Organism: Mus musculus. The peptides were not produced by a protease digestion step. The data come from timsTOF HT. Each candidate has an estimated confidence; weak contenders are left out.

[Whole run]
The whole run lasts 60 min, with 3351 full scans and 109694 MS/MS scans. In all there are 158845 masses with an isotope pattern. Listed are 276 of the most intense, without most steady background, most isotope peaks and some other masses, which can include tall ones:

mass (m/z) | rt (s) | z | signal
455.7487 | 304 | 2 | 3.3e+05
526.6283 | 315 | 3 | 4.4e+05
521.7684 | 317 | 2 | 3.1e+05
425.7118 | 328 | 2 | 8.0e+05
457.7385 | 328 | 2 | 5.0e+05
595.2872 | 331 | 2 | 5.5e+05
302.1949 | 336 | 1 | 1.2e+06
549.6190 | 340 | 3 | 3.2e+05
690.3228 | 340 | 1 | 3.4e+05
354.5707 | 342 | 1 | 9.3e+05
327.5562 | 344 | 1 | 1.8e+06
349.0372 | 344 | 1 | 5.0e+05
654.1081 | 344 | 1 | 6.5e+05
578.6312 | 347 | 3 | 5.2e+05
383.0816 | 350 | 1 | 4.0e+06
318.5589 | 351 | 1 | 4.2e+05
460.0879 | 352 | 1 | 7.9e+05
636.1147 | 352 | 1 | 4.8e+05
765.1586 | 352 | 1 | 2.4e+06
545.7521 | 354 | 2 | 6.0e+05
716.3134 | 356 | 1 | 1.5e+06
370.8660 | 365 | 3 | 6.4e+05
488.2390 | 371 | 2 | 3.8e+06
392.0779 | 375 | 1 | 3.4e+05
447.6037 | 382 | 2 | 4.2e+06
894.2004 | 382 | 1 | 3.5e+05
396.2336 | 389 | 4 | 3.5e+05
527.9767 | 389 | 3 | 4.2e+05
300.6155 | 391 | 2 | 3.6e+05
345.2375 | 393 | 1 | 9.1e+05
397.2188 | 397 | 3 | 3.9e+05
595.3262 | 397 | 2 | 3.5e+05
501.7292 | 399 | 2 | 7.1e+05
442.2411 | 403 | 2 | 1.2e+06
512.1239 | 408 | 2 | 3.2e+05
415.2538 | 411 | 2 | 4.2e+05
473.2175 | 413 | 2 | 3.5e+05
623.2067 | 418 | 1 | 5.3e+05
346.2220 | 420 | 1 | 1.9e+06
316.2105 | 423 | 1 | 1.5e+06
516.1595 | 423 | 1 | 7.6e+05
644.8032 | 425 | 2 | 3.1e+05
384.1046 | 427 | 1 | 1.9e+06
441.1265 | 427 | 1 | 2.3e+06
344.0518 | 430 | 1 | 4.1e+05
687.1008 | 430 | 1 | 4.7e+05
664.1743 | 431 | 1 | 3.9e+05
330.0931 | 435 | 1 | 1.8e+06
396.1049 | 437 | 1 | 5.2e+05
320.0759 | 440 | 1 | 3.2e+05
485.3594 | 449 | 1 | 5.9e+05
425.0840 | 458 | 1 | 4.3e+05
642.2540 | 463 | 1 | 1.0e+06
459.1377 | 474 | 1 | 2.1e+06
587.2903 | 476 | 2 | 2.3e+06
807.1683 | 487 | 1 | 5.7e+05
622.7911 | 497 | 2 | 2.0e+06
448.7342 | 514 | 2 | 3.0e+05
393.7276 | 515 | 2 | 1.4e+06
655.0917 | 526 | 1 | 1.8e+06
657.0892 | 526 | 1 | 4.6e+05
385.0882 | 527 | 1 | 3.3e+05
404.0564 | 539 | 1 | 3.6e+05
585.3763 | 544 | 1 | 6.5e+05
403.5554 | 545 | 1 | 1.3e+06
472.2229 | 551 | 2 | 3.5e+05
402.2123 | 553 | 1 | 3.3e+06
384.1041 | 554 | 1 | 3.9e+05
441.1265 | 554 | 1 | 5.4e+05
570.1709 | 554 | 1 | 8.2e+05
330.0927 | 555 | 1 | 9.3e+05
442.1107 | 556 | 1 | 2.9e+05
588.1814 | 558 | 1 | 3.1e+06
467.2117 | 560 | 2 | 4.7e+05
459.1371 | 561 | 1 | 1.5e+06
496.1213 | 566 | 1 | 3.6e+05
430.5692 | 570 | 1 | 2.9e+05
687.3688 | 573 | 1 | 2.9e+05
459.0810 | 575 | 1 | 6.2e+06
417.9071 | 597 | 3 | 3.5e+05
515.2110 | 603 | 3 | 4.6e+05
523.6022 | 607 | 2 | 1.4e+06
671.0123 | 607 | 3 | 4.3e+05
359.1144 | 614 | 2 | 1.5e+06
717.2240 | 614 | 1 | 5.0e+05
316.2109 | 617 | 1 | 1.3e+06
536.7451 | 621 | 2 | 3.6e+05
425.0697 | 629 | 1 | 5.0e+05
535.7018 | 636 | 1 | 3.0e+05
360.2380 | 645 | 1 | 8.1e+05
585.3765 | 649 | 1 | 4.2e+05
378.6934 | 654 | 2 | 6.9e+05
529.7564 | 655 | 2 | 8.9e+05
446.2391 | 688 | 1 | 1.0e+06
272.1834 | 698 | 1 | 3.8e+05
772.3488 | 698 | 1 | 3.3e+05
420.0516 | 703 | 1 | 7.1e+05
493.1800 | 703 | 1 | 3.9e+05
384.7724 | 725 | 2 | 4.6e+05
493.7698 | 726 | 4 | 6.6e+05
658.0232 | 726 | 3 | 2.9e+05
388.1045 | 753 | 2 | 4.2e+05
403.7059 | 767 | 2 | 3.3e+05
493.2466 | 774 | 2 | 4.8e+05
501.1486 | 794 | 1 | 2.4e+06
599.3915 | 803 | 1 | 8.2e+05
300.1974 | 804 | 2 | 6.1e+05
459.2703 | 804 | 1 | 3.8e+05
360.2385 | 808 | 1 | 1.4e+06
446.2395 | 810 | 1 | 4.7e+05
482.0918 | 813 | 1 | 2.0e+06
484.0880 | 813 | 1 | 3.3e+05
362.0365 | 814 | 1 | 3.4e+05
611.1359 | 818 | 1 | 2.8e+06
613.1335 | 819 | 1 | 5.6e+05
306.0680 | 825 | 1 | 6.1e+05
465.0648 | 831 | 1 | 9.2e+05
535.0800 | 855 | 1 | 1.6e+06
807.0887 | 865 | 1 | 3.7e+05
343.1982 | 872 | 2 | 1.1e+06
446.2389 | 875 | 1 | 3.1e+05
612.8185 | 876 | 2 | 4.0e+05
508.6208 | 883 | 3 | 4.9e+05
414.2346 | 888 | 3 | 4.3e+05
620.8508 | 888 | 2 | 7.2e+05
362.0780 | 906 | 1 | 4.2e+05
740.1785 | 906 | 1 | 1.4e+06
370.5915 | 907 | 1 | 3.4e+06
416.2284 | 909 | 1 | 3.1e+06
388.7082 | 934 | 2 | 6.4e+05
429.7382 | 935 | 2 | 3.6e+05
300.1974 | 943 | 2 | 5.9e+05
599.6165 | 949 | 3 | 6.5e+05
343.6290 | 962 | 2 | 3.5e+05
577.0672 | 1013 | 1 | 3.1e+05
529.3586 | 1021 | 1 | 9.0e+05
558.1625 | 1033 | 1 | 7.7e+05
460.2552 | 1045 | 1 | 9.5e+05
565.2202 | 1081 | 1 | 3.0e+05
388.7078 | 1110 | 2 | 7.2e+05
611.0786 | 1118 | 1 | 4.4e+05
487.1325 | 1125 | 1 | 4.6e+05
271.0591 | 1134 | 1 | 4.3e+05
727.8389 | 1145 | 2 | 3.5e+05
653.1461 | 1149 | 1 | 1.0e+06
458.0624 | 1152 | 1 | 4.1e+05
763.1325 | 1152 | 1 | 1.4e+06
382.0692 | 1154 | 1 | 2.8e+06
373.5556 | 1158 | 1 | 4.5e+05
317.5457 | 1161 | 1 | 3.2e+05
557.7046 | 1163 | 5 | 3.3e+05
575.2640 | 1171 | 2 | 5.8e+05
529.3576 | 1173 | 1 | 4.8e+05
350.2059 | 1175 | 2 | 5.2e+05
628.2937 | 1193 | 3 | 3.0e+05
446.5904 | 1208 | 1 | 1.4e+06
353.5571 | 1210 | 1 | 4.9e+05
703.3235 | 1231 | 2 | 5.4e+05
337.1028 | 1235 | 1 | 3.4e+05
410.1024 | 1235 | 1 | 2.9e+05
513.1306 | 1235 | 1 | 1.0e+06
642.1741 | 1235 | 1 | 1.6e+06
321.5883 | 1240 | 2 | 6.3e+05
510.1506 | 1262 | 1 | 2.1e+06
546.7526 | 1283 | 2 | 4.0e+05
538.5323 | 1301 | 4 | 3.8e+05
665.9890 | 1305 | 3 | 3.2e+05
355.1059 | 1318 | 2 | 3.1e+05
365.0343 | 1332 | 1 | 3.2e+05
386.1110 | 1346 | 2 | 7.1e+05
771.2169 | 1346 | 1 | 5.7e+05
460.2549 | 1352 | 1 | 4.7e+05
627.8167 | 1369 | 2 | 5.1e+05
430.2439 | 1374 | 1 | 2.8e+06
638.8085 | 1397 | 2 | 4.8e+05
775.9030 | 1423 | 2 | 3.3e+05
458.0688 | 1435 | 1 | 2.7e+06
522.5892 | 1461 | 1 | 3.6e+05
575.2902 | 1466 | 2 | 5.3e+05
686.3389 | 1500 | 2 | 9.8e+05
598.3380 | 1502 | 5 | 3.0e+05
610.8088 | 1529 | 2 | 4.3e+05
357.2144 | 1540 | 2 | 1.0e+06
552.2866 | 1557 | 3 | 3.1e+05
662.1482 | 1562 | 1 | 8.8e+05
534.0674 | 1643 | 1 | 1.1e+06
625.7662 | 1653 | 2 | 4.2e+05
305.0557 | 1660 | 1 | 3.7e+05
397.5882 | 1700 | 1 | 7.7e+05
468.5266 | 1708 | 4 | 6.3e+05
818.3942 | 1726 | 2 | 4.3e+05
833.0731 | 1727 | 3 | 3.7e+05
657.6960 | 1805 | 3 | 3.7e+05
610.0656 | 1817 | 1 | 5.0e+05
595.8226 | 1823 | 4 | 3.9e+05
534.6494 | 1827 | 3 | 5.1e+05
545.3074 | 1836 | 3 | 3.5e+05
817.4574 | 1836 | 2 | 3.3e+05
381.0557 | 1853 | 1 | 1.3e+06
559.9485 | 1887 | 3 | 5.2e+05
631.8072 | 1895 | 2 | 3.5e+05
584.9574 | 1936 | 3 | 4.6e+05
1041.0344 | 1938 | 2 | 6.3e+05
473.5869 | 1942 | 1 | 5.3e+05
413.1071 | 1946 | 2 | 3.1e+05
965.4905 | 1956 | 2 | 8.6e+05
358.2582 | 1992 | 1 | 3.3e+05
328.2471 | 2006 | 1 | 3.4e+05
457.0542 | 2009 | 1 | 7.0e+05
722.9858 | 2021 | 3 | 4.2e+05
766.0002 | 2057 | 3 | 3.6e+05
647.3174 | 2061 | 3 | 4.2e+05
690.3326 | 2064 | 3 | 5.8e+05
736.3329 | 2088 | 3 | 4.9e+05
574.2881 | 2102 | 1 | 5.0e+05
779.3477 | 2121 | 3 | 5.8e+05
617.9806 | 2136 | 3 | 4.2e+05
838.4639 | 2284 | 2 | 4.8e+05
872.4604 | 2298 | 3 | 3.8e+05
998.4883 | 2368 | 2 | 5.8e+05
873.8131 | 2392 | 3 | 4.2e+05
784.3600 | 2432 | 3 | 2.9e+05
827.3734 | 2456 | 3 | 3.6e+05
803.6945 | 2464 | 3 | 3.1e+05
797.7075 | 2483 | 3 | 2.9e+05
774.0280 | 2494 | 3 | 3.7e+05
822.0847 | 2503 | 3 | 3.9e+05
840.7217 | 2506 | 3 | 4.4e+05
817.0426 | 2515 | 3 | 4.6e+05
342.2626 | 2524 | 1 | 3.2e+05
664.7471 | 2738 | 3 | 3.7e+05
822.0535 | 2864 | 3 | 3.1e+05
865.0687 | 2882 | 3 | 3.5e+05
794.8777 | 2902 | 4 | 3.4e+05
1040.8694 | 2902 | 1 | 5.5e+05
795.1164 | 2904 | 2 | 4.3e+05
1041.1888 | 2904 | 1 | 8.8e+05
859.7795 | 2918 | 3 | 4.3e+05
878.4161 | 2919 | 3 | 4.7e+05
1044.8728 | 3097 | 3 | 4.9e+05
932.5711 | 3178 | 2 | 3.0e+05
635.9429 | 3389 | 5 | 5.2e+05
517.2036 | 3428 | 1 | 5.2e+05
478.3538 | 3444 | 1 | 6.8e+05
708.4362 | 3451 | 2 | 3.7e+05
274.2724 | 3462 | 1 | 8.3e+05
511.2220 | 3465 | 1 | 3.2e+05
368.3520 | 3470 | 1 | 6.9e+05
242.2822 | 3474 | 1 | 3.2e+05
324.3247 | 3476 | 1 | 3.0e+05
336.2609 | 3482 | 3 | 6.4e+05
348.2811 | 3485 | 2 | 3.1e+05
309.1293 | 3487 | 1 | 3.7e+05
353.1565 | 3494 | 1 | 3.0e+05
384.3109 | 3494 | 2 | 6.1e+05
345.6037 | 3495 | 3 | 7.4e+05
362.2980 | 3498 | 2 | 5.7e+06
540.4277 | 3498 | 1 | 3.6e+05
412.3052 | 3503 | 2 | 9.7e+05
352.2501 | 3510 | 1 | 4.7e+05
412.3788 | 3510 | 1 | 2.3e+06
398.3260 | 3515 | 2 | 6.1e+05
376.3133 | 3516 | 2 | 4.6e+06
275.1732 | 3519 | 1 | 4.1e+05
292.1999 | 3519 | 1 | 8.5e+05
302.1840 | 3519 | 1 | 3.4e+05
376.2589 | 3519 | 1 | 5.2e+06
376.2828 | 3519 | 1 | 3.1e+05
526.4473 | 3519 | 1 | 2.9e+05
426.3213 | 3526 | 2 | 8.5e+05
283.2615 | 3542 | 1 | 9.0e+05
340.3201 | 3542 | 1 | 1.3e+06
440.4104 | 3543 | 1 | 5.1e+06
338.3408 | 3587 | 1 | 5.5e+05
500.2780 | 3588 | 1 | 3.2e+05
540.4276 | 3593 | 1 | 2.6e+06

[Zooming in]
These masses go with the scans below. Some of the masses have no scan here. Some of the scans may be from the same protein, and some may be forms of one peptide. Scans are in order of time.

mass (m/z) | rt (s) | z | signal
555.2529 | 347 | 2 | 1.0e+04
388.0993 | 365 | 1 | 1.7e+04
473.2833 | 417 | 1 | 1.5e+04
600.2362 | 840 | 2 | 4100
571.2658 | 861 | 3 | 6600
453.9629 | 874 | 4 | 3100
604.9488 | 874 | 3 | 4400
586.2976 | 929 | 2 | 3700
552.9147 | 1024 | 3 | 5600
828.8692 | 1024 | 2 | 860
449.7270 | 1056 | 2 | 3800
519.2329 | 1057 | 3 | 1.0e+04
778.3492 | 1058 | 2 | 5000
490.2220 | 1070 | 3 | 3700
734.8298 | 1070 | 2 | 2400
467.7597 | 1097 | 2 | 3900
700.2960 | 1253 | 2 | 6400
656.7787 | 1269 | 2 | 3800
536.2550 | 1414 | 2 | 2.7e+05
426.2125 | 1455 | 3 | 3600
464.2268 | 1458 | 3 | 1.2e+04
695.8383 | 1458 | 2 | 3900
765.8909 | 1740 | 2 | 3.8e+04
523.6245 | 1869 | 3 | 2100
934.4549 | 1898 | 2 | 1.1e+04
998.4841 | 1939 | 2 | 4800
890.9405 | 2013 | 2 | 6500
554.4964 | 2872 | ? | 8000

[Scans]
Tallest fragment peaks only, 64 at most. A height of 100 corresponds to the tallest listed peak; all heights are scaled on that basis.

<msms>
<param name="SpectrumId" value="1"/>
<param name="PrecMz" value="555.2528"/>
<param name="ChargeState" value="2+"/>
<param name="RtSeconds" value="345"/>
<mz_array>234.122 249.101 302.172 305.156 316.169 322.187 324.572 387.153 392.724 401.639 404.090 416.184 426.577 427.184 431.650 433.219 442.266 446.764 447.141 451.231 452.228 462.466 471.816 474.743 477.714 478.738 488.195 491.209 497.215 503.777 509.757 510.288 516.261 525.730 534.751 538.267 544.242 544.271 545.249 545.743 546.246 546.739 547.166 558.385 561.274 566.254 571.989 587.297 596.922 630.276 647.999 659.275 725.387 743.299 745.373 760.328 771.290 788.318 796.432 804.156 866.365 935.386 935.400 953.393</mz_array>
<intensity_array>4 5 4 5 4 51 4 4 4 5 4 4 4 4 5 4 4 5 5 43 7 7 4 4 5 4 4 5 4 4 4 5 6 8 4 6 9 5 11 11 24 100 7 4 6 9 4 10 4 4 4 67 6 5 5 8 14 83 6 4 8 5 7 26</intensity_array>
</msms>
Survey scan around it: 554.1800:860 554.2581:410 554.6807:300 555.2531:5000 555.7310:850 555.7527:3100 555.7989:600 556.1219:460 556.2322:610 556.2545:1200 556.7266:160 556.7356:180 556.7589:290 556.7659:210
Proposed sequence: RSGNEDEFR (confidence 99%)
Ions assigned: 305.156 -> y2-NH3, 322.187 -> y2, 433.219 -> y3-H2O, 451.231 -> y3, 544.242 -> b5, 546.246 -> precursor-H2O++, 546.739 -> precursor-NH3++, 566.254 -> y4, 659.275 -> b6, 771.290 -> b7-NH3, 788.318 -> b7, 866.365 -> y7, 935.386 -> b8, 953.393 -> y8

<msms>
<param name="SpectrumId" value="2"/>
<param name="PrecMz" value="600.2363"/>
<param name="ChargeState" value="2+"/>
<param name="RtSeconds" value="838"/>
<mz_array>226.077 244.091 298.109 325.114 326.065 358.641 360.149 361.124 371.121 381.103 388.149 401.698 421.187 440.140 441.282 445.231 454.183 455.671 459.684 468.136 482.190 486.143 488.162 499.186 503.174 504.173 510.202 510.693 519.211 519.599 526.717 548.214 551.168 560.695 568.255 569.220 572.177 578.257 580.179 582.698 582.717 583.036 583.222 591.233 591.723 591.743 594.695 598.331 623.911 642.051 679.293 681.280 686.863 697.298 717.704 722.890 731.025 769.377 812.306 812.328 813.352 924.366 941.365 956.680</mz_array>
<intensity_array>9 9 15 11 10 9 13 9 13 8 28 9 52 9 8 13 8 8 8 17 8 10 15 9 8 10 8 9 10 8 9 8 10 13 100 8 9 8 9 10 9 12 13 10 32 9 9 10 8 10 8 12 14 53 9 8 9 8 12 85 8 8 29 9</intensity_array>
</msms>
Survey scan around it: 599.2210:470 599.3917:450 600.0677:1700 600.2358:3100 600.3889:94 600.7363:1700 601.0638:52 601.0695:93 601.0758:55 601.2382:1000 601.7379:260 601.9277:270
Proposed sequence: SGNEDEFRDM (confidence 99%)
Ions assigned: 244.091 -> int NE, 360.149 -> a4, 371.121 -> b4-NH3, 388.149 -> b4, 421.187 -> y3, 459.684 -> b8-NH3++, 486.143 -> b5-NH3, 488.162 -> int NEDE, 503.174 -> b5, 568.255 -> y4, 591.233 -> precursor-H2O++, 591.723 -> precursor-NH3++, 679.293 -> y5-H2O, 697.298 -> y5, 812.328 -> y6, 941.365 -> y7

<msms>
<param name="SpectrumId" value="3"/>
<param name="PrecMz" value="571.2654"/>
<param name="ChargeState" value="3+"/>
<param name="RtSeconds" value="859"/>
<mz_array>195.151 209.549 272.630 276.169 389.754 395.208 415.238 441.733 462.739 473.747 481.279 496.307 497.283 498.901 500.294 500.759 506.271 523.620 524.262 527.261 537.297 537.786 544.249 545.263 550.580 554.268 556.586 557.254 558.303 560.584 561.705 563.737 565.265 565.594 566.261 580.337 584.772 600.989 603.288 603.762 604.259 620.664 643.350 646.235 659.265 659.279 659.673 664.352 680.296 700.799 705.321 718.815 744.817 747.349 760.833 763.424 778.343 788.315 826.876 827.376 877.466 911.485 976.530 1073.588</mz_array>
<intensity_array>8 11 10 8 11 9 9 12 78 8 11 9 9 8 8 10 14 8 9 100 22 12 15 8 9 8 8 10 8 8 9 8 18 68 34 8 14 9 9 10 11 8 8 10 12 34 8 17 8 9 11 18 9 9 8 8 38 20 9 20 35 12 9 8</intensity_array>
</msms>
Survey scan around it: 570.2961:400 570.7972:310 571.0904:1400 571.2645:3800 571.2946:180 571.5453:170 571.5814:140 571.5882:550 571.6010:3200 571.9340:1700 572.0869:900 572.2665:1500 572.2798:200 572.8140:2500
Relative to scan 1, this peptide measures about 602.28 Da heavier. The peaks in common include scan 1's b5, b6 and b7.
Proposed sequence: RSGNEDEFRDMVTR (confidence 90%)
Ions assigned: 272.630 -> b5++, 276.169 -> y2, 462.739 -> y7++, 506.271 -> y4, 527.261 -> y8++, 544.249 -> b5, 565.265 -> precursor-H2O+++, 565.594 -> precursor-NH3+++, 584.772 -> y9++, 603.288 -> y5-H2O, 603.762 -> b10++, 604.259 -> b10++ isotope, 659.279 -> b6, 718.815 -> b12++, 760.833 -> b13-NH3++, 778.343 -> y13++, 788.315 -> b7

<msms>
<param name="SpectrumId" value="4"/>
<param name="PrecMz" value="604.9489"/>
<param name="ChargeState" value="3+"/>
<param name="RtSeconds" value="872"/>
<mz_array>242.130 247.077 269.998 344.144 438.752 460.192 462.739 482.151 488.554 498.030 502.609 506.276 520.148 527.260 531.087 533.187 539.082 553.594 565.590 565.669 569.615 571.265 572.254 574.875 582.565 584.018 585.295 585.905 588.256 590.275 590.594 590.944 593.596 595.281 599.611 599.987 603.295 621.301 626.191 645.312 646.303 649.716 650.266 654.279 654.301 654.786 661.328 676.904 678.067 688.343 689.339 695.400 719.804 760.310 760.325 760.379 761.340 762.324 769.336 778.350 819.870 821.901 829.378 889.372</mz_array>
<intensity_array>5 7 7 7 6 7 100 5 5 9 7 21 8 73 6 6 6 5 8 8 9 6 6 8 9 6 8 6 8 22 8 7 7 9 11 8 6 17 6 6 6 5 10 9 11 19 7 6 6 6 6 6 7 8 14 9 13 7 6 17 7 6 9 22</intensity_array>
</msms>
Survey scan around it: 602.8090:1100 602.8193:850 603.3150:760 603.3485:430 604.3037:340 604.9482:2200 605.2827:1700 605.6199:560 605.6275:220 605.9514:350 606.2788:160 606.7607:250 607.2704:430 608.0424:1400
Relative to scan 3, the neutral mass is about 101.05 Da heavier. Shared peaks include that scan's y4, y7++, y8++ and y13++. Moved by the same mass, divided by the ion's charge: that scan's b6 to 760.325 (b7 here), b7 to 889.372 (b8 here), b10++ to 654.279 (b11++ here), b12++ to 769.336 (b13++ here).
Proposed sequence: TRSGNEDEFRDMVTR (confidence 99%)
Ions assigned: 462.739 -> y7++, 506.276 -> y4, 527.260 -> y8++, 571.265 -> y14+++, 588.256 -> b10-NH3++, 603.295 -> y5-H2O, 621.301 -> y5, 654.279 -> b11++, 719.804 -> b12++, 760.325 -> b7, 760.379 -> y6-NH3, 769.336 -> b13++, 778.350 -> y13++, 819.870 -> b14++, 889.372 -> b8

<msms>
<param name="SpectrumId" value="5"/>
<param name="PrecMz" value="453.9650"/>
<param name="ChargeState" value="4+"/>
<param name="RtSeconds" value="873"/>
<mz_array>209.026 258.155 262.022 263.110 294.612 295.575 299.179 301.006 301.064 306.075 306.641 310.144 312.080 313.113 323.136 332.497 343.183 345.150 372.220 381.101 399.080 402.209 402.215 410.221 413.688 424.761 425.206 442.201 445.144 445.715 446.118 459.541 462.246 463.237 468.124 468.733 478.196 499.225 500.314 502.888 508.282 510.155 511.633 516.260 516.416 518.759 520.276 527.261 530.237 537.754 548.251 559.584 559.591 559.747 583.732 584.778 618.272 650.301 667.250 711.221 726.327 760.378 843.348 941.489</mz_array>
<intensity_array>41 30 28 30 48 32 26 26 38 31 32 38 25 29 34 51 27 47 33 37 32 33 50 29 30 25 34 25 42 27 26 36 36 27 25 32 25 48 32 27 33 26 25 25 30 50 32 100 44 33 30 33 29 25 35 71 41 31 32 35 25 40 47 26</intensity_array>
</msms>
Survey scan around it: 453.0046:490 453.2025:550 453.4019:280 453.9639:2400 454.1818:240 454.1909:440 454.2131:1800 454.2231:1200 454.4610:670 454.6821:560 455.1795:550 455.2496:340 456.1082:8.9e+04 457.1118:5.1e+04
Proposed sequence: TRSGNEDEFRDMVTR (confidence 90%)
Ions assigned: 258.155 -> b2, 402.209 -> b4, 499.225 -> b5-NH3, 516.260 -> b5, 527.261 -> y8++, 584.778 -> y9++, 726.327 -> y12-NH3++, 760.378 -> y6-NH3

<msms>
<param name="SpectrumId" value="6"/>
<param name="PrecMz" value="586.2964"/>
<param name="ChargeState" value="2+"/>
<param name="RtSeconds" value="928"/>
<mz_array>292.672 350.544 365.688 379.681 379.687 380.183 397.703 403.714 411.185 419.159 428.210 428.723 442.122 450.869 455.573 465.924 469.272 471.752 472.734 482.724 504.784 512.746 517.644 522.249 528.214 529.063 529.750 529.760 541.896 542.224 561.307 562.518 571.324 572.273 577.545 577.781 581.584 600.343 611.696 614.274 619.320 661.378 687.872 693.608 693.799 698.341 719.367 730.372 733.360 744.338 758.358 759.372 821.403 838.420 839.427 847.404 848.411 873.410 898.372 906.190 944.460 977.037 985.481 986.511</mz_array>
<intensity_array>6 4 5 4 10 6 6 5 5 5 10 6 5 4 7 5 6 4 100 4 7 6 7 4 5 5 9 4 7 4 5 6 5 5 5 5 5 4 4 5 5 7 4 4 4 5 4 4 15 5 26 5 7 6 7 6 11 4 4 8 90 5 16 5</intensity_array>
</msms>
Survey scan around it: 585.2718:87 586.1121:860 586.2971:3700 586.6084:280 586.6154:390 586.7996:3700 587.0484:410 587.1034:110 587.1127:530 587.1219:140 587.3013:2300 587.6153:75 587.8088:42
Proposed sequence: LNPNNREFPA (confidence 99%)
Ions assigned: 472.734 -> y8++, 529.750 -> y9++, 577.781 -> precursor-NH3++, 619.320 -> y5, 733.360 -> y6, 758.358 -> int PNNREF, 821.403 -> b7-NH3, 838.420 -> b7, 839.427 -> b7 isotope, 847.404 -> y7, 944.460 -> y8, 985.481 -> b8

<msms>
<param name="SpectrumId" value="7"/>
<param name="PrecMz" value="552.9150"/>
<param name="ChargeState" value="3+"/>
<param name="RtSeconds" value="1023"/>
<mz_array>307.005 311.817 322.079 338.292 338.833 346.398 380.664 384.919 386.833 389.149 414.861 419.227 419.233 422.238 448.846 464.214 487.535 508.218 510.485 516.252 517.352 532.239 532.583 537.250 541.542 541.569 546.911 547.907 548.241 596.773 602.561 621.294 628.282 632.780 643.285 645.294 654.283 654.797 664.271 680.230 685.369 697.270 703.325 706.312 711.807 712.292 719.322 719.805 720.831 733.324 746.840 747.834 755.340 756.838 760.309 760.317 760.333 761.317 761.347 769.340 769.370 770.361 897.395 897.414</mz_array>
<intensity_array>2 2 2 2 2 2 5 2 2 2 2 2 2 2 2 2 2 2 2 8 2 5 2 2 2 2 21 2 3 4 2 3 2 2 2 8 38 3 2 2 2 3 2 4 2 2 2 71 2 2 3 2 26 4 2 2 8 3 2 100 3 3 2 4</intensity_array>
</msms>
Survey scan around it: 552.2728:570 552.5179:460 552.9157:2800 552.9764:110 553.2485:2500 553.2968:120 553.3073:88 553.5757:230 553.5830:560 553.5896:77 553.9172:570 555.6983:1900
Relative to scan 4, the neutral mass is about 156.10 Da lighter. Shared peaks include scan 4's b7, b11++, b12++ and b13++.
Proposed sequence: TRSGNEDEFRDMVT (confidence 99%)
Ions assigned: 380.664 -> b7++, 516.252 -> b5, 546.911 -> precursor-H2O+++, 596.773 -> b10++, 621.294 -> y5, 645.294 -> b6, 654.283 -> b11++, 719.805 -> b12++, 760.317 -> b7, 760.333 -> b13-H2O++, 769.340 -> b13++, 897.414 -> y7

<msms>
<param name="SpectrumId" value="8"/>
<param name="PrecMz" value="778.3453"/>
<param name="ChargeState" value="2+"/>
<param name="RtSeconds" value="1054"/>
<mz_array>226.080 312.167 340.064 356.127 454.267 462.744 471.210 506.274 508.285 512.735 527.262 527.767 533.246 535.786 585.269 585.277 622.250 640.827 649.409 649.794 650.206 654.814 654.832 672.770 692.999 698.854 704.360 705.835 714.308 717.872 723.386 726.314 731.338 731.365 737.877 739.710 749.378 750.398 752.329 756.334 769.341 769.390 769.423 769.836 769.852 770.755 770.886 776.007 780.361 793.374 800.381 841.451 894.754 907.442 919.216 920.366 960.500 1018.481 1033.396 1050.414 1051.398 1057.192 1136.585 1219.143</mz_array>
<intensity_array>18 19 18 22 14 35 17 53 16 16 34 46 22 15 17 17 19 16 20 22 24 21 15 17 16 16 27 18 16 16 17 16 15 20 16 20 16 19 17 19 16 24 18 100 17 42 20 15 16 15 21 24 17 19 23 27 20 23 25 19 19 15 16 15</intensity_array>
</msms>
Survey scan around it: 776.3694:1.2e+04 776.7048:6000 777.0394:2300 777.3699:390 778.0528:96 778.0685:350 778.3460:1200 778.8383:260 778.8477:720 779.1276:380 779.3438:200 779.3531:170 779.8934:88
Against scan 3, the neutral mass is about 156.10 Da lighter. The peaks in common include that scan's y4, y7++ and y8++.
Proposed sequence: SGNEDEFRDMVTR (confidence 90%)
Ions assigned: 462.744 -> y7++, 506.274 -> y4, 527.262 -> y8++, 726.314 -> y12-NH3++, 769.341 -> precursor-H2O++, 769.836 -> precursor-NH3++, 907.442 -> y7-NH3, 1033.396 -> b9-NH3, 1050.414 -> b9

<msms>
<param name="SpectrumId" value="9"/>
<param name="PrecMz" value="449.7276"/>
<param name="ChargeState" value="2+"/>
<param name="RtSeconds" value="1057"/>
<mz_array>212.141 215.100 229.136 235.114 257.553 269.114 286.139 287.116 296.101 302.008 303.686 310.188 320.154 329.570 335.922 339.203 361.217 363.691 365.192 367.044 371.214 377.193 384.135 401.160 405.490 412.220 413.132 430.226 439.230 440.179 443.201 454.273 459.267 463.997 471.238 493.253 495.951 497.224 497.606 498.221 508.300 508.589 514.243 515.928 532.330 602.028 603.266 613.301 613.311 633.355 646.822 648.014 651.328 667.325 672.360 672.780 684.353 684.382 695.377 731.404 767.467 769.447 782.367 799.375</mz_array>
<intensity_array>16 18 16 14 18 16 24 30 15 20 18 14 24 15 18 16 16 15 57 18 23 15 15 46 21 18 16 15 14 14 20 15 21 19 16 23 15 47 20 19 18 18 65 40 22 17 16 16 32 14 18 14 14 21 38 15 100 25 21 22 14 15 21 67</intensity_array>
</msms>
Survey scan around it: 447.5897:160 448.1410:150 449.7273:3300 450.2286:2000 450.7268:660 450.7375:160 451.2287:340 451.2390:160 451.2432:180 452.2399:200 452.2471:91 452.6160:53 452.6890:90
Proposed sequence: VDAVINHM (confidence 99%)
Ions assigned: 215.100 -> b2, 286.139 -> b3, 287.116 -> y2, 365.192 -> int INH, 384.135 -> y3-NH3, 401.160 -> y3, 514.243 -> y4, 613.311 -> y5, 667.325 -> y6-NH3, 684.353 -> y6, 799.375 -> y7

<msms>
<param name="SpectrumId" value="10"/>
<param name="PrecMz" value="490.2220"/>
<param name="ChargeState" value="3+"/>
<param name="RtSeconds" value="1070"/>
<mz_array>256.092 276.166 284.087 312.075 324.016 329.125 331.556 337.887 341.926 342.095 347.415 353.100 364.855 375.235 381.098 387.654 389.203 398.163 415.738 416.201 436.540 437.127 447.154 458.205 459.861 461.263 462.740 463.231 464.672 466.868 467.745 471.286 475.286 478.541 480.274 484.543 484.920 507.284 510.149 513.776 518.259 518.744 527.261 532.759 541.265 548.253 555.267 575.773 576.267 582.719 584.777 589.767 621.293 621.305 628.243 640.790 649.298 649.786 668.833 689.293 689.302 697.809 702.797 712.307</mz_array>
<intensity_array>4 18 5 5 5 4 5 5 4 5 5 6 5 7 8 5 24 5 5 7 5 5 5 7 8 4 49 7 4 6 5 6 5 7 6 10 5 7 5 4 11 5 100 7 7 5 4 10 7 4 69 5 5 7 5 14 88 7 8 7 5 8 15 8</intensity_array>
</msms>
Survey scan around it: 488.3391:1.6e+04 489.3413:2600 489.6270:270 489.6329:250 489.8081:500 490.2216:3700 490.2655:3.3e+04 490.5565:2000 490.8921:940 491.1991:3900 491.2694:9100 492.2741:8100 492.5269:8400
Compared with scan 3, this peptide measures about 243.13 Da lighter. The peaks in common include that scan's y2, y7++, y8++ and y9++.
Proposed sequence: GNEDEFRDMVTR (confidence 99%)
Ions assigned: 276.166 -> y2, 284.087 -> b3-NH3, 375.235 -> y3, 389.203 -> y6++, 462.740 -> y7++, 484.543 -> precursor-NH3+++, 518.259 -> y8-H2O++, 518.744 -> y8-NH3++, 527.261 -> y8++, 575.773 -> y9-H2O++, 576.267 -> y9-NH3++, 584.777 -> y9++, 621.305 -> y5, 640.790 -> y10-NH3++, 649.298 -> y10++, 697.809 -> y11-NH3++

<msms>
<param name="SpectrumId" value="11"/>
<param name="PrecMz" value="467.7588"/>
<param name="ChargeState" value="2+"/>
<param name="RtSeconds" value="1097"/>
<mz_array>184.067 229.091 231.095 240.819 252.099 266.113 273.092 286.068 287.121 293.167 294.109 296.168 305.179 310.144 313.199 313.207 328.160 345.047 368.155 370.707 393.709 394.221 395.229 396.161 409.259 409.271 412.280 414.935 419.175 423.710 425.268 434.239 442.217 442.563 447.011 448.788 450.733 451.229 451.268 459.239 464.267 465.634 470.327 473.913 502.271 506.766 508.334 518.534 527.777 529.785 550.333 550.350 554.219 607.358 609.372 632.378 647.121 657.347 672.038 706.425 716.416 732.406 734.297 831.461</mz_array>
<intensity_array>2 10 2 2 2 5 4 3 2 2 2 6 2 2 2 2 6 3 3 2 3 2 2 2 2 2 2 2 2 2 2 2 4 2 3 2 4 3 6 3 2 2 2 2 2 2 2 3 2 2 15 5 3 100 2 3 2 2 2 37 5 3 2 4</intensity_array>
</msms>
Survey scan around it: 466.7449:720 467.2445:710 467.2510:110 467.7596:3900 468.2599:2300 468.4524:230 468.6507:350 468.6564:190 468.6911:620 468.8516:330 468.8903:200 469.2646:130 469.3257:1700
Proposed sequence: NNVGVRIY (confidence 99%)
Ions assigned: 229.091 -> b2, 313.199 -> int GVR, 328.160 -> b3, 368.155 -> b4-NH3, 434.239 -> y3-NH3, 451.268 -> y3, 459.239 -> precursor-NH3++, 550.333 -> y4, 607.358 -> y5, 706.425 -> y6

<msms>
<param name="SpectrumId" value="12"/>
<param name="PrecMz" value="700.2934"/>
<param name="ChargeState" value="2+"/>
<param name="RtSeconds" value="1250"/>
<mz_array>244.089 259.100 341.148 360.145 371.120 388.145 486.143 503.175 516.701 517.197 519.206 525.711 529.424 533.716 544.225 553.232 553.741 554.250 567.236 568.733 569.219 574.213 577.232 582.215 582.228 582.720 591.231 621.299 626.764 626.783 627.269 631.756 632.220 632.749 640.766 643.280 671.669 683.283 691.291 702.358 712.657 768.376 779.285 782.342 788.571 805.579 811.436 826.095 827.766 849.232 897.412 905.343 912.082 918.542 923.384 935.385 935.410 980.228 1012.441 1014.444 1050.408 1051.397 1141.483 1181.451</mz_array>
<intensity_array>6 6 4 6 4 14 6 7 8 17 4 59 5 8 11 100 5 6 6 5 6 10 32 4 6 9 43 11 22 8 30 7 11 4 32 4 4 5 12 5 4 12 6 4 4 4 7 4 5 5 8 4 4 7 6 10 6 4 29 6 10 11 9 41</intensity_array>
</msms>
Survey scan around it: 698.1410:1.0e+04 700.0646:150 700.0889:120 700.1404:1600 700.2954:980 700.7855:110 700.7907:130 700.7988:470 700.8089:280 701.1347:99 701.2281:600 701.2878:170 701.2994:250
Against scan 2, the neutral mass is about 200.11 Da heavier. The peaks in common include scan 2's b4 and b5. Shifted by that mass: scan 2's y3 to 621.299 (y5 here), y4 to 768.376 (y6 here), y5 to 897.412 (y7 here), y6 to 1012.441 (y8 here), y7 to 1141.483 (y9 here).
Proposed sequence: SGNEDEFRDMVT (confidence 99%)
Ions assigned: 259.100 -> b3, 371.120 -> b4-NH3, 388.145 -> b4, 486.143 -> b5-NH3, 503.175 -> b5, 516.701 -> b9-H2O++, 517.197 -> b9-NH3++, 525.711 -> b9++, 582.228 -> b10-H2O++, 582.720 -> b10-NH3++, 591.231 -> b10++, 621.299 -> y5, 631.756 -> b11-H2O++, 632.220 -> b6, 640.766 -> b11++, 691.291 -> precursor-H2O++, 768.376 -> y6, 779.285 -> b7, 897.412 -> y7, 935.385 -> b8, 1012.441 -> y8, 1050.408 -> b9, 1141.483 -> y9, 1181.451 -> b10

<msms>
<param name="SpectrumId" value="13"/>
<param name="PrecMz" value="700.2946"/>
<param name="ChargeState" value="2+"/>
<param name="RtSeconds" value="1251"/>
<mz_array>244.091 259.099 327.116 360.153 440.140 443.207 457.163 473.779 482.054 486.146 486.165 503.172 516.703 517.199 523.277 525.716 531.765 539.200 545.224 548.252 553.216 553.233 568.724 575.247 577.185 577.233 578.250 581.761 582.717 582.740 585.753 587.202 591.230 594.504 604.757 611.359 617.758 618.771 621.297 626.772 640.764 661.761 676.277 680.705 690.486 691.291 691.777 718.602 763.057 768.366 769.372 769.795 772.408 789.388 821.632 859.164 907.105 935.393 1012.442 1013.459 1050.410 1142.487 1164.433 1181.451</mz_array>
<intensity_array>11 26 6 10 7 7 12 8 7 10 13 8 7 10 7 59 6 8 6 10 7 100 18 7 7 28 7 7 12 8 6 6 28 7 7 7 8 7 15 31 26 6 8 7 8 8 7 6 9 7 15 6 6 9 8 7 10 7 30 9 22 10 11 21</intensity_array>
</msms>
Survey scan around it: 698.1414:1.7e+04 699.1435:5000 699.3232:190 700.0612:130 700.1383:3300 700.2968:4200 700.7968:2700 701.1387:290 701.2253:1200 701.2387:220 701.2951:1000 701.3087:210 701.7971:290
The same precursor as scan 12 and at about the same time. The peaks in common include scan 12's b9, b9++, b10, b10++, b11++, y5, y6 and y8.
Proposed sequence: SGNEDEFRDMVT (confidence 99%)
Ions assigned: 259.099 -> b3, 486.146 -> b5-NH3, 503.172 -> b5, 516.703 -> b9-H2O++, 517.199 -> b9-NH3++, 525.716 -> b9++, 582.717 -> b10-NH3++, 591.230 -> b10++, 621.297 -> y5, 640.764 -> b11++, 691.291 -> precursor-H2O++, 691.777 -> precursor-NH3++, 768.366 -> y6, 935.393 -> b8, 1012.442 -> y8, 1050.410 -> b9, 1164.433 -> b10-NH3, 1181.451 -> b10

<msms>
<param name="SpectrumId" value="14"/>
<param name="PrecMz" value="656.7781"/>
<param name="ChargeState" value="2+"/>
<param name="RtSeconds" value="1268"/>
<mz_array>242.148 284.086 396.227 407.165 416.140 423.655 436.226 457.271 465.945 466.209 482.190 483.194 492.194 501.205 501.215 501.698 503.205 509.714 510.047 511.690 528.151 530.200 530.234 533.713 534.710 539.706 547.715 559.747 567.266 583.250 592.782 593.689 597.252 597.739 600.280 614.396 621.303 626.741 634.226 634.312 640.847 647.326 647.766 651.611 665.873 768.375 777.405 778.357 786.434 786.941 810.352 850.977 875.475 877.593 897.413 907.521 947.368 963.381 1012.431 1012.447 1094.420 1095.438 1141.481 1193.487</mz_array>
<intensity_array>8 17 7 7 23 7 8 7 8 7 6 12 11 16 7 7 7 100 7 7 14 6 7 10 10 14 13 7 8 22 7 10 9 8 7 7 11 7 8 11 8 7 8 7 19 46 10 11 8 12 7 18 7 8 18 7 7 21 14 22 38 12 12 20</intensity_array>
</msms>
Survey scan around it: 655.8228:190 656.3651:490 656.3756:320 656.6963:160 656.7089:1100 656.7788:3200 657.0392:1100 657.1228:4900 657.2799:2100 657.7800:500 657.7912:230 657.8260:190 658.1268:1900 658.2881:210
Compared with scan 12, this peptide measures about 87.03 Da lighter. The peaks in common include scan 12's y5, y6, y7, y8 and y9. Moved by the same mass, divided by the ion's charge: that scan's b5 to 416.140 (b4 here), b9 to 963.381 (b8 here), b9++ to 482.190 (b8++ here), b10 to 1094.420 (b9 here), b10++ to 547.715 (b9++ here).
Proposed sequence: GNEDEFRDMVT (confidence 99%)
Ions assigned: 284.086 -> b3-NH3, 416.140 -> b4, 482.190 -> b8++, 528.151 -> b5-NH3, 547.715 -> b9++, 597.252 -> b10++, 621.303 -> y5, 647.766 -> precursor-H2O++, 768.375 -> y6, 897.413 -> y7, 963.381 -> b8, 1012.447 -> y8, 1094.420 -> b9, 1141.481 -> y9, 1193.487 -> b10

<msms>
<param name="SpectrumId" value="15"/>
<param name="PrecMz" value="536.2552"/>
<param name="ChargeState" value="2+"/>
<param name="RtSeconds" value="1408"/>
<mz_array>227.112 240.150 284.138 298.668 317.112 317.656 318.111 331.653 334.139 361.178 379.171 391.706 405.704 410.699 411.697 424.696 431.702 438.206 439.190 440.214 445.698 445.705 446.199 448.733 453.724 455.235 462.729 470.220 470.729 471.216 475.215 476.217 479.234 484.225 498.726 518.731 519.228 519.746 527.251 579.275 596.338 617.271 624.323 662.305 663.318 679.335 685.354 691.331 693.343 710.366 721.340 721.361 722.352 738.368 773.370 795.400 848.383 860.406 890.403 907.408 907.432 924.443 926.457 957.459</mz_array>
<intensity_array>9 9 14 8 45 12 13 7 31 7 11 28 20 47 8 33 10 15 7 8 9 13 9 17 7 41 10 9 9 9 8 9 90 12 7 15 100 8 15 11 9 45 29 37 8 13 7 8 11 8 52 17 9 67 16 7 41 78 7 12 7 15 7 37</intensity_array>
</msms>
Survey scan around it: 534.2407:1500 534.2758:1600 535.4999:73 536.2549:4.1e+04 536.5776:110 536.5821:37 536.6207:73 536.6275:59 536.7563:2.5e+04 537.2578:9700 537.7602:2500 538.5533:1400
Proposed sequence: NPSRPWWE (confidence 99%)
Ions assigned: 284.138 -> int PW, 334.139 -> y2, 361.178 -> b6-NH3++, 438.206 -> b4-NH3, 453.724 -> b7-H2O++, 455.235 -> b4, 462.729 -> b7++, 470.220 -> y7-H2O++, 479.234 -> y7++, 527.251 -> precursor-H2O++, 617.271 -> y4, 624.323 -> int PSRPW, 721.340 -> b6-NH3, 738.368 -> b6, 773.370 -> y5, 860.406 -> y6, 907.432 -> b7-NH3, 924.443 -> b7, 957.459 -> y7

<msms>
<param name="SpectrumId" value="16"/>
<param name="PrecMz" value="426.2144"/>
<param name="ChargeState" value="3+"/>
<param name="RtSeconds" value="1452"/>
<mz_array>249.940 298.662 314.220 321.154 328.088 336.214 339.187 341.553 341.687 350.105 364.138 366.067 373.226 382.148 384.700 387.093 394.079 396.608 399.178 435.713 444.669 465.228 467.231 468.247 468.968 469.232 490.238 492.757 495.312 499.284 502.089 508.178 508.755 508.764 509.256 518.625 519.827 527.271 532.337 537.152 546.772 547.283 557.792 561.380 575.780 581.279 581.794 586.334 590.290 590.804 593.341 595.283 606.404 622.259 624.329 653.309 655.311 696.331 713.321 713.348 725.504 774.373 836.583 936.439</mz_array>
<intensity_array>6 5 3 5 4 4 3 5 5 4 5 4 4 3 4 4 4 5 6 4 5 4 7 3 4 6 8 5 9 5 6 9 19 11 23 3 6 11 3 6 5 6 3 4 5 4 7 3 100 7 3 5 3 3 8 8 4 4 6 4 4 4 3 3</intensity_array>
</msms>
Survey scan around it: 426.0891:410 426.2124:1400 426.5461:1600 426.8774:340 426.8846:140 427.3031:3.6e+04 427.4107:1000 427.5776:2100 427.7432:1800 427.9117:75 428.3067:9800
Proposed sequence: PSRPWWERY (confidence 99%)
Ions assigned: 321.154 -> y2-NH3, 467.231 -> y3, 527.271 -> int SRPW, 546.772 -> y7++, 581.279 -> y8-H2O++, 590.290 -> y8++, 624.329 -> b5, 653.309 -> y4, 936.439 -> y6

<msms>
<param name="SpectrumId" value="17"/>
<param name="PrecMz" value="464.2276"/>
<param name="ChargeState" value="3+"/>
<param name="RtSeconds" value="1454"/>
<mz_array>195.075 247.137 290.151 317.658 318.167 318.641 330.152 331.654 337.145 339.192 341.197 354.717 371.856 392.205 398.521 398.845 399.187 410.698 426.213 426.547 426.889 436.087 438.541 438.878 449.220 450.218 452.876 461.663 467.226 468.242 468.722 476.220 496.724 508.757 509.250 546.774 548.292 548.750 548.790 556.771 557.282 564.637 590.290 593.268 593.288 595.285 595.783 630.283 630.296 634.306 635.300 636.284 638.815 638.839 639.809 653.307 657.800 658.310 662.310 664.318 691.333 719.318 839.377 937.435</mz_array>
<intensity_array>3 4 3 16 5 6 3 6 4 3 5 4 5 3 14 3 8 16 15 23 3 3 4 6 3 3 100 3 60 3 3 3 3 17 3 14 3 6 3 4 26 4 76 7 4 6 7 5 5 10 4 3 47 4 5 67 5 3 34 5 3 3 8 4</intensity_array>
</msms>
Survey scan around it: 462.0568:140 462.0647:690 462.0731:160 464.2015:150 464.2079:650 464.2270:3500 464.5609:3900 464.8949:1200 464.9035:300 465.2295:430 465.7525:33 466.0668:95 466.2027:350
Compared with scan 16, the neutral mass is about 114.04 Da heavier. Recurring here: scan 16's y3, y4, y7++ and y8++.
Proposed sequence: NPSRPWWERY (confidence 99%)
Ions assigned: 195.075 -> b2-NH3, 318.641 -> y4-NH3++, 426.213 -> y9+++, 426.547 -> y9+++ isotope, 449.220 -> y3-H2O, 467.226 -> y3, 468.722 -> y6++, 546.774 -> y7++, 590.290 -> y8++, 635.300 -> y4-H2O, 636.284 -> y4-NH3, 638.815 -> y9++, 653.307 -> y4, 658.310 -> int WWER

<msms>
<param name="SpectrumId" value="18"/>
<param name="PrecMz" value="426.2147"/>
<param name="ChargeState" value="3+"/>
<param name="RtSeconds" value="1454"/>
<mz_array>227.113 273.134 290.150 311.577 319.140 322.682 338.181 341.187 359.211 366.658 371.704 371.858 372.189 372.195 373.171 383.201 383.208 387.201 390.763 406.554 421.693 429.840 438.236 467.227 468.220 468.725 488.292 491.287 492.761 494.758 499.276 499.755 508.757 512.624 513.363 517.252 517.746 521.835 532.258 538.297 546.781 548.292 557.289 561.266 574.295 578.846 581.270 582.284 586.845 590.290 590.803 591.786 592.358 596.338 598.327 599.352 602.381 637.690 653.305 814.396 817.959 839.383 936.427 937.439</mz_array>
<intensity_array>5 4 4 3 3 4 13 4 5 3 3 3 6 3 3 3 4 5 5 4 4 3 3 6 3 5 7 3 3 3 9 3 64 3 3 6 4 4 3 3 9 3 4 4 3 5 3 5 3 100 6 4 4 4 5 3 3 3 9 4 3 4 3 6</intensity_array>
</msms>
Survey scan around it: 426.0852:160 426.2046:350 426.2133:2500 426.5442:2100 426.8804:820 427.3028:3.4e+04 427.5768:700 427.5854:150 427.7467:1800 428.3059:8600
Same precursor as scan 16 and at about the same time. Shared peaks include that scan's y3, y4, y6, y7++ and y8++.
Proposed sequence: PSRPWWERY (confidence 99%)
Ions assigned: 338.181 -> y2, 341.187 -> b3, 467.227 -> y3, 468.725 -> y6++, 546.781 -> y7++, 590.290 -> y8++, 653.305 -> y4, 839.383 -> y5, 936.427 -> y6

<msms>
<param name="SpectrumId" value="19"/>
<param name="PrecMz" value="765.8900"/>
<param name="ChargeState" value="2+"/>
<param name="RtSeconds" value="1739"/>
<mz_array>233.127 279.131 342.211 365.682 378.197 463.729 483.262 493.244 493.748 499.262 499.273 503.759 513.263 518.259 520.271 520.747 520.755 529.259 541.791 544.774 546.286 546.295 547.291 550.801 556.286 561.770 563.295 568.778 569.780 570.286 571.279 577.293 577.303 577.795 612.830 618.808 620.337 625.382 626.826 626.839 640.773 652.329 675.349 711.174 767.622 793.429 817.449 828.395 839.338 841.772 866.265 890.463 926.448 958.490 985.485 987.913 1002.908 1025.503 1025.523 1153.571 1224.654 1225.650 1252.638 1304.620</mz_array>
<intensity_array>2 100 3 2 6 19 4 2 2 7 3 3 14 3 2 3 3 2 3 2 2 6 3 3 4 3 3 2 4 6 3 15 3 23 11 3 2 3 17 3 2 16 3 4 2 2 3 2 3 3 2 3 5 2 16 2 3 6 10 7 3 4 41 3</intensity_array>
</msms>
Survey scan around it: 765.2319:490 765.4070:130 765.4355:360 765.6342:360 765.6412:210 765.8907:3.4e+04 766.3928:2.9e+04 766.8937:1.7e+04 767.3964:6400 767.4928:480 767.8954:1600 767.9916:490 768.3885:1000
Proposed sequence: LNPNNREFPAVPY (confidence 90%)
Ions assigned: 279.131 -> y2, 378.197 -> y3, 493.244 -> b8++, 493.748 -> b8++ isotope, 546.295 -> y5, 568.778 -> b10-NH3++, 577.293 -> b10++, 626.826 -> b11++, 652.329 -> y11++, 675.349 -> b12++, 985.485 -> b8, 1153.571 -> b10, 1252.638 -> b11

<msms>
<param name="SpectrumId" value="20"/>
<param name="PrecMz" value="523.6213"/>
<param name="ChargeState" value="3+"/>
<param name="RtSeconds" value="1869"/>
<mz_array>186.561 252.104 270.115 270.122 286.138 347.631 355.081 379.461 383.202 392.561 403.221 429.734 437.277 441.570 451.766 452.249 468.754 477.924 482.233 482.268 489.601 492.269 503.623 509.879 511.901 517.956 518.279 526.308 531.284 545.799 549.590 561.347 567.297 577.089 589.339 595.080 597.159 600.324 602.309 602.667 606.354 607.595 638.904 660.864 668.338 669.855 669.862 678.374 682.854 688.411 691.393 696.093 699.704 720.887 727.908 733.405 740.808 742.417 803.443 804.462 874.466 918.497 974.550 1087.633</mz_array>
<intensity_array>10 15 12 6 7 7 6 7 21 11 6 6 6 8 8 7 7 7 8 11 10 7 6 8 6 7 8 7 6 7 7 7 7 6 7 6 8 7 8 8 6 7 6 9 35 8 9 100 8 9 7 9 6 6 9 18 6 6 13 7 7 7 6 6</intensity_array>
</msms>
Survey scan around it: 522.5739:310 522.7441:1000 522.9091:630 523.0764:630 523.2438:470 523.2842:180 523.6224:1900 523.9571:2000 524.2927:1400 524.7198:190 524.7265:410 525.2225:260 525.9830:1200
Proposed sequence: NVGVRIYVDAVINH (confidence 99%)
Ions assigned: 270.122 -> y2, 286.138 -> int VDA, 383.202 -> y3, 482.268 -> y4, 517.956 -> precursor-NH3+++, 526.308 -> b5, 600.324 -> y10++, 668.338 -> y6, 669.862 -> y12-NH3++, 678.374 -> y12++, 727.908 -> y13++

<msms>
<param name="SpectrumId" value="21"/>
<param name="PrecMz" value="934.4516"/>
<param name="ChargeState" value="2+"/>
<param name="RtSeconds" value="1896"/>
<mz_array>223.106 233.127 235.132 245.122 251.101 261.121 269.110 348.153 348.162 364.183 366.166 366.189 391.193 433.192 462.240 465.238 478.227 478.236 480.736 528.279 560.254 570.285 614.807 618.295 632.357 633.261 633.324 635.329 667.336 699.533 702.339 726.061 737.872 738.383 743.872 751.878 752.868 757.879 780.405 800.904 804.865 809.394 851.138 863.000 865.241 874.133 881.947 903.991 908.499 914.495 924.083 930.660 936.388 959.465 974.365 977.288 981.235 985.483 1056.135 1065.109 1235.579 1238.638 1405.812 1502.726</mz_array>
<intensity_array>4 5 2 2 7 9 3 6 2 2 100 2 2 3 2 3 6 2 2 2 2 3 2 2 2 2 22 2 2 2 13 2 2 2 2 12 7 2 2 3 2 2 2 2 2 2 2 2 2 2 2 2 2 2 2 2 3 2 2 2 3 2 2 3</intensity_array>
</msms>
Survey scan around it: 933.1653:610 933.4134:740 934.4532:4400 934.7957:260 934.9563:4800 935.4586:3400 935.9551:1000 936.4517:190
Proposed sequence: SYLNPNNREFPAVPYS (confidence 99%)
Ions assigned: 223.106 -> a2, 233.127 -> int PY-CO, 251.101 -> b2, 261.121 -> int PY, 269.110 -> y2, 348.153 -> y3-H2O, 364.183 -> b3, 366.166 -> y3, 465.238 -> y4, 478.227 -> b4, 528.279 -> int PAVPY, 618.295 -> b10++, 633.324 -> y6, 702.339 -> b12++, 751.878 -> b13++, 752.868 -> y13++, 780.405 -> y7, 800.904 -> y14-NH3++, 809.394 -> y14++, 881.947 -> b15++, 959.465 -> b8, 1235.579 -> b10, 1502.726 -> b13

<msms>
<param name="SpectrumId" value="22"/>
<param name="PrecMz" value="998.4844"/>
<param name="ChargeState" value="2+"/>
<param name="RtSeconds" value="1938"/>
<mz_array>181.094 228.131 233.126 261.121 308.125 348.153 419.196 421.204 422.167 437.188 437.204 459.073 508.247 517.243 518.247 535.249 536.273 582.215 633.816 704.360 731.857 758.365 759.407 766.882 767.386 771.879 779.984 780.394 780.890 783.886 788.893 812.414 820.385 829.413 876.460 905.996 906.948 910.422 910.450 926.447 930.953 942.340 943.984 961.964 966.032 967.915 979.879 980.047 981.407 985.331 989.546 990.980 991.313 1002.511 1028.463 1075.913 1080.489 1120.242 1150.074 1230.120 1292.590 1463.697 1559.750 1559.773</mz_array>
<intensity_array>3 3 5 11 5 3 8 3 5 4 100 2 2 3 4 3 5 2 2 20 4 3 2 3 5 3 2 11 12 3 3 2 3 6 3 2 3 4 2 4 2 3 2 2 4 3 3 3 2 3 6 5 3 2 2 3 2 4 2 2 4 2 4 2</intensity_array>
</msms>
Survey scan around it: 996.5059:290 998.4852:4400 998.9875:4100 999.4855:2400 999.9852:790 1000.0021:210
Proposed sequence: GSYLNPNNREFPAVPYSA (confidence 90%)
Ions assigned: 228.131 -> int LN, 233.126 -> int PY-CO, 261.121 -> int PY, 308.125 -> b3, 348.153 -> int PYS, 419.196 -> y4-H2O, 421.204 -> b4, 437.204 -> y4, 517.243 -> b5-H2O, 535.249 -> b5, 536.273 -> y5, 704.360 -> y7, 771.879 -> b14-NH3++, 780.394 -> b14++, 780.890 -> b14++ isotope, 820.385 -> b15-NH3++, 910.450 -> b16++, 926.447 -> y16++, 1292.590 -> b11, 1559.750 -> b14

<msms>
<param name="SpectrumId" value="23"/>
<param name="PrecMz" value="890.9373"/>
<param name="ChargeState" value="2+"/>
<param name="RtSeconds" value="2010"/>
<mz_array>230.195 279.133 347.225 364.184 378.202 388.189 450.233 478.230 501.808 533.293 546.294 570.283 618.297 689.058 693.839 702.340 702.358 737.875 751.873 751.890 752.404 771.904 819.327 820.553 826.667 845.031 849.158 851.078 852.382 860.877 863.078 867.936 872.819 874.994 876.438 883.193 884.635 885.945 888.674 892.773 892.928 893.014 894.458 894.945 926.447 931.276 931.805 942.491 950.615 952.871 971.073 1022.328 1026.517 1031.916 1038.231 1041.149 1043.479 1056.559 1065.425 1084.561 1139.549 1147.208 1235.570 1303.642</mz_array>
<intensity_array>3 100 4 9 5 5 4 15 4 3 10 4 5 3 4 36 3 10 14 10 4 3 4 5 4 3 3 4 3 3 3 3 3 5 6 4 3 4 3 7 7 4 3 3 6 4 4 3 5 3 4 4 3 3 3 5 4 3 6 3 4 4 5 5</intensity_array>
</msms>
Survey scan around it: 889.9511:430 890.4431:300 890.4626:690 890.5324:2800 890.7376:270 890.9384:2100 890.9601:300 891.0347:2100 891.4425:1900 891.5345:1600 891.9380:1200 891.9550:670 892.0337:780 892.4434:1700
Compared with scan 21, the neutral mass is about 87.03 Da lighter. Recurring here: that scan's b3, b4, b10, b10++, b12++ and b13++. Shifted by that mass: that scan's y3 to 279.133 (y2 here), y4 to 378.202 (y3 here), y6 to 546.294 (y5 here).
Proposed sequence: SYLNPNNREFPAVPY (confidence 90%)
Ions assigned: 279.133 -> y2, 364.184 -> b3, 378.202 -> y3, 450.233 -> a4, 478.230 -> b4, 546.294 -> y5, 618.297 -> b10++, 693.839 -> b12-NH3++, 702.340 -> b12++, 751.873 -> b13++, 1235.570 -> b10, 1303.642 -> y11

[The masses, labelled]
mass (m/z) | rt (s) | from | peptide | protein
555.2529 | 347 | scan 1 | RSGNEDEFR | Amy2a5 (or a close relative)
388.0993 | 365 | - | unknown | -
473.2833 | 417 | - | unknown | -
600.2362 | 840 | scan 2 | SGNEDEFRDM | Amy2a5 (or a close relative)
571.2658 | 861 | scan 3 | RSGNEDEFRDMVTR | Amy2a5
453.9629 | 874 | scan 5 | TRSGNEDEFRDMVTR | Amy2a5
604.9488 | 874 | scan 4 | TRSGNEDEFRDMVTR | Amy2a5
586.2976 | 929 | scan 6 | LNPNNREFPA | Amy2a5
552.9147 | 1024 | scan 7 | TRSGNEDEFRDMVT | Amy2a5
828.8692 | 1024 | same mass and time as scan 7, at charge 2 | TRSGNEDEFRDMVT | Amy2a5
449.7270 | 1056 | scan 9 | VDAVINHM | Amy2a5 (or a close relative)
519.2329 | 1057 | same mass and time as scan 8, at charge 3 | SGNEDEFRDMVTR | Amy2a5
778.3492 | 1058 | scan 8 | SGNEDEFRDMVTR | Amy2a5
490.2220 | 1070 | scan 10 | GNEDEFRDMVTR | Amy2a5
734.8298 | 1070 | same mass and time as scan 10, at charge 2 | GNEDEFRDMVTR | Amy2a5
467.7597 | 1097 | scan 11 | NNVGVRIY | Amy2a5 (or a close relative)
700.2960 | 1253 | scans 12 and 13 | SGNEDEFRDMVT | Amy2a5
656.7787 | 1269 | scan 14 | GNEDEFRDMVT | Amy2a5
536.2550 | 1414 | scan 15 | NPSRPWWE | Amy2a5
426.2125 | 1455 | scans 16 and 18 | PSRPWWERY | Amy2a5 (or a close relative)
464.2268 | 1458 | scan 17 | NPSRPWWERY | Amy2a5
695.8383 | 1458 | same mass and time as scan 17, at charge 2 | NPSRPWWERY | Amy2a5
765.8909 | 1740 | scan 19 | LNPNNREFPAVPY | Amy2a5
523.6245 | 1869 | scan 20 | NVGVRIYVDAVINH | Amy2a5 (or a close relative)
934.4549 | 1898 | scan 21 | SYLNPNNREFPAVPYS | Amy2a5
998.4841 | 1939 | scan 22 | GSYLNPNNREFPAVPYSA | Amy2a5
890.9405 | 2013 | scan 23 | SYLNPNNREFPAVPY | Amy2a5
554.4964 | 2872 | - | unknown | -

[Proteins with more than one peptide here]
- Scans 1, 2, 3, 4, 5, 6, 7, 8, 9, 10, 11, 12, 13, 14, 15, 16, 17, 18, 19, 20, 21, 22 and 23: 20 peptides of Pancreatic alpha-amylase 2a5 (Amy2a5, P00688). These scans cover residues 68-77, 86-100, 102-117 and 131-148 of its 508 residues. 6 of the peptides could also come from a close relative.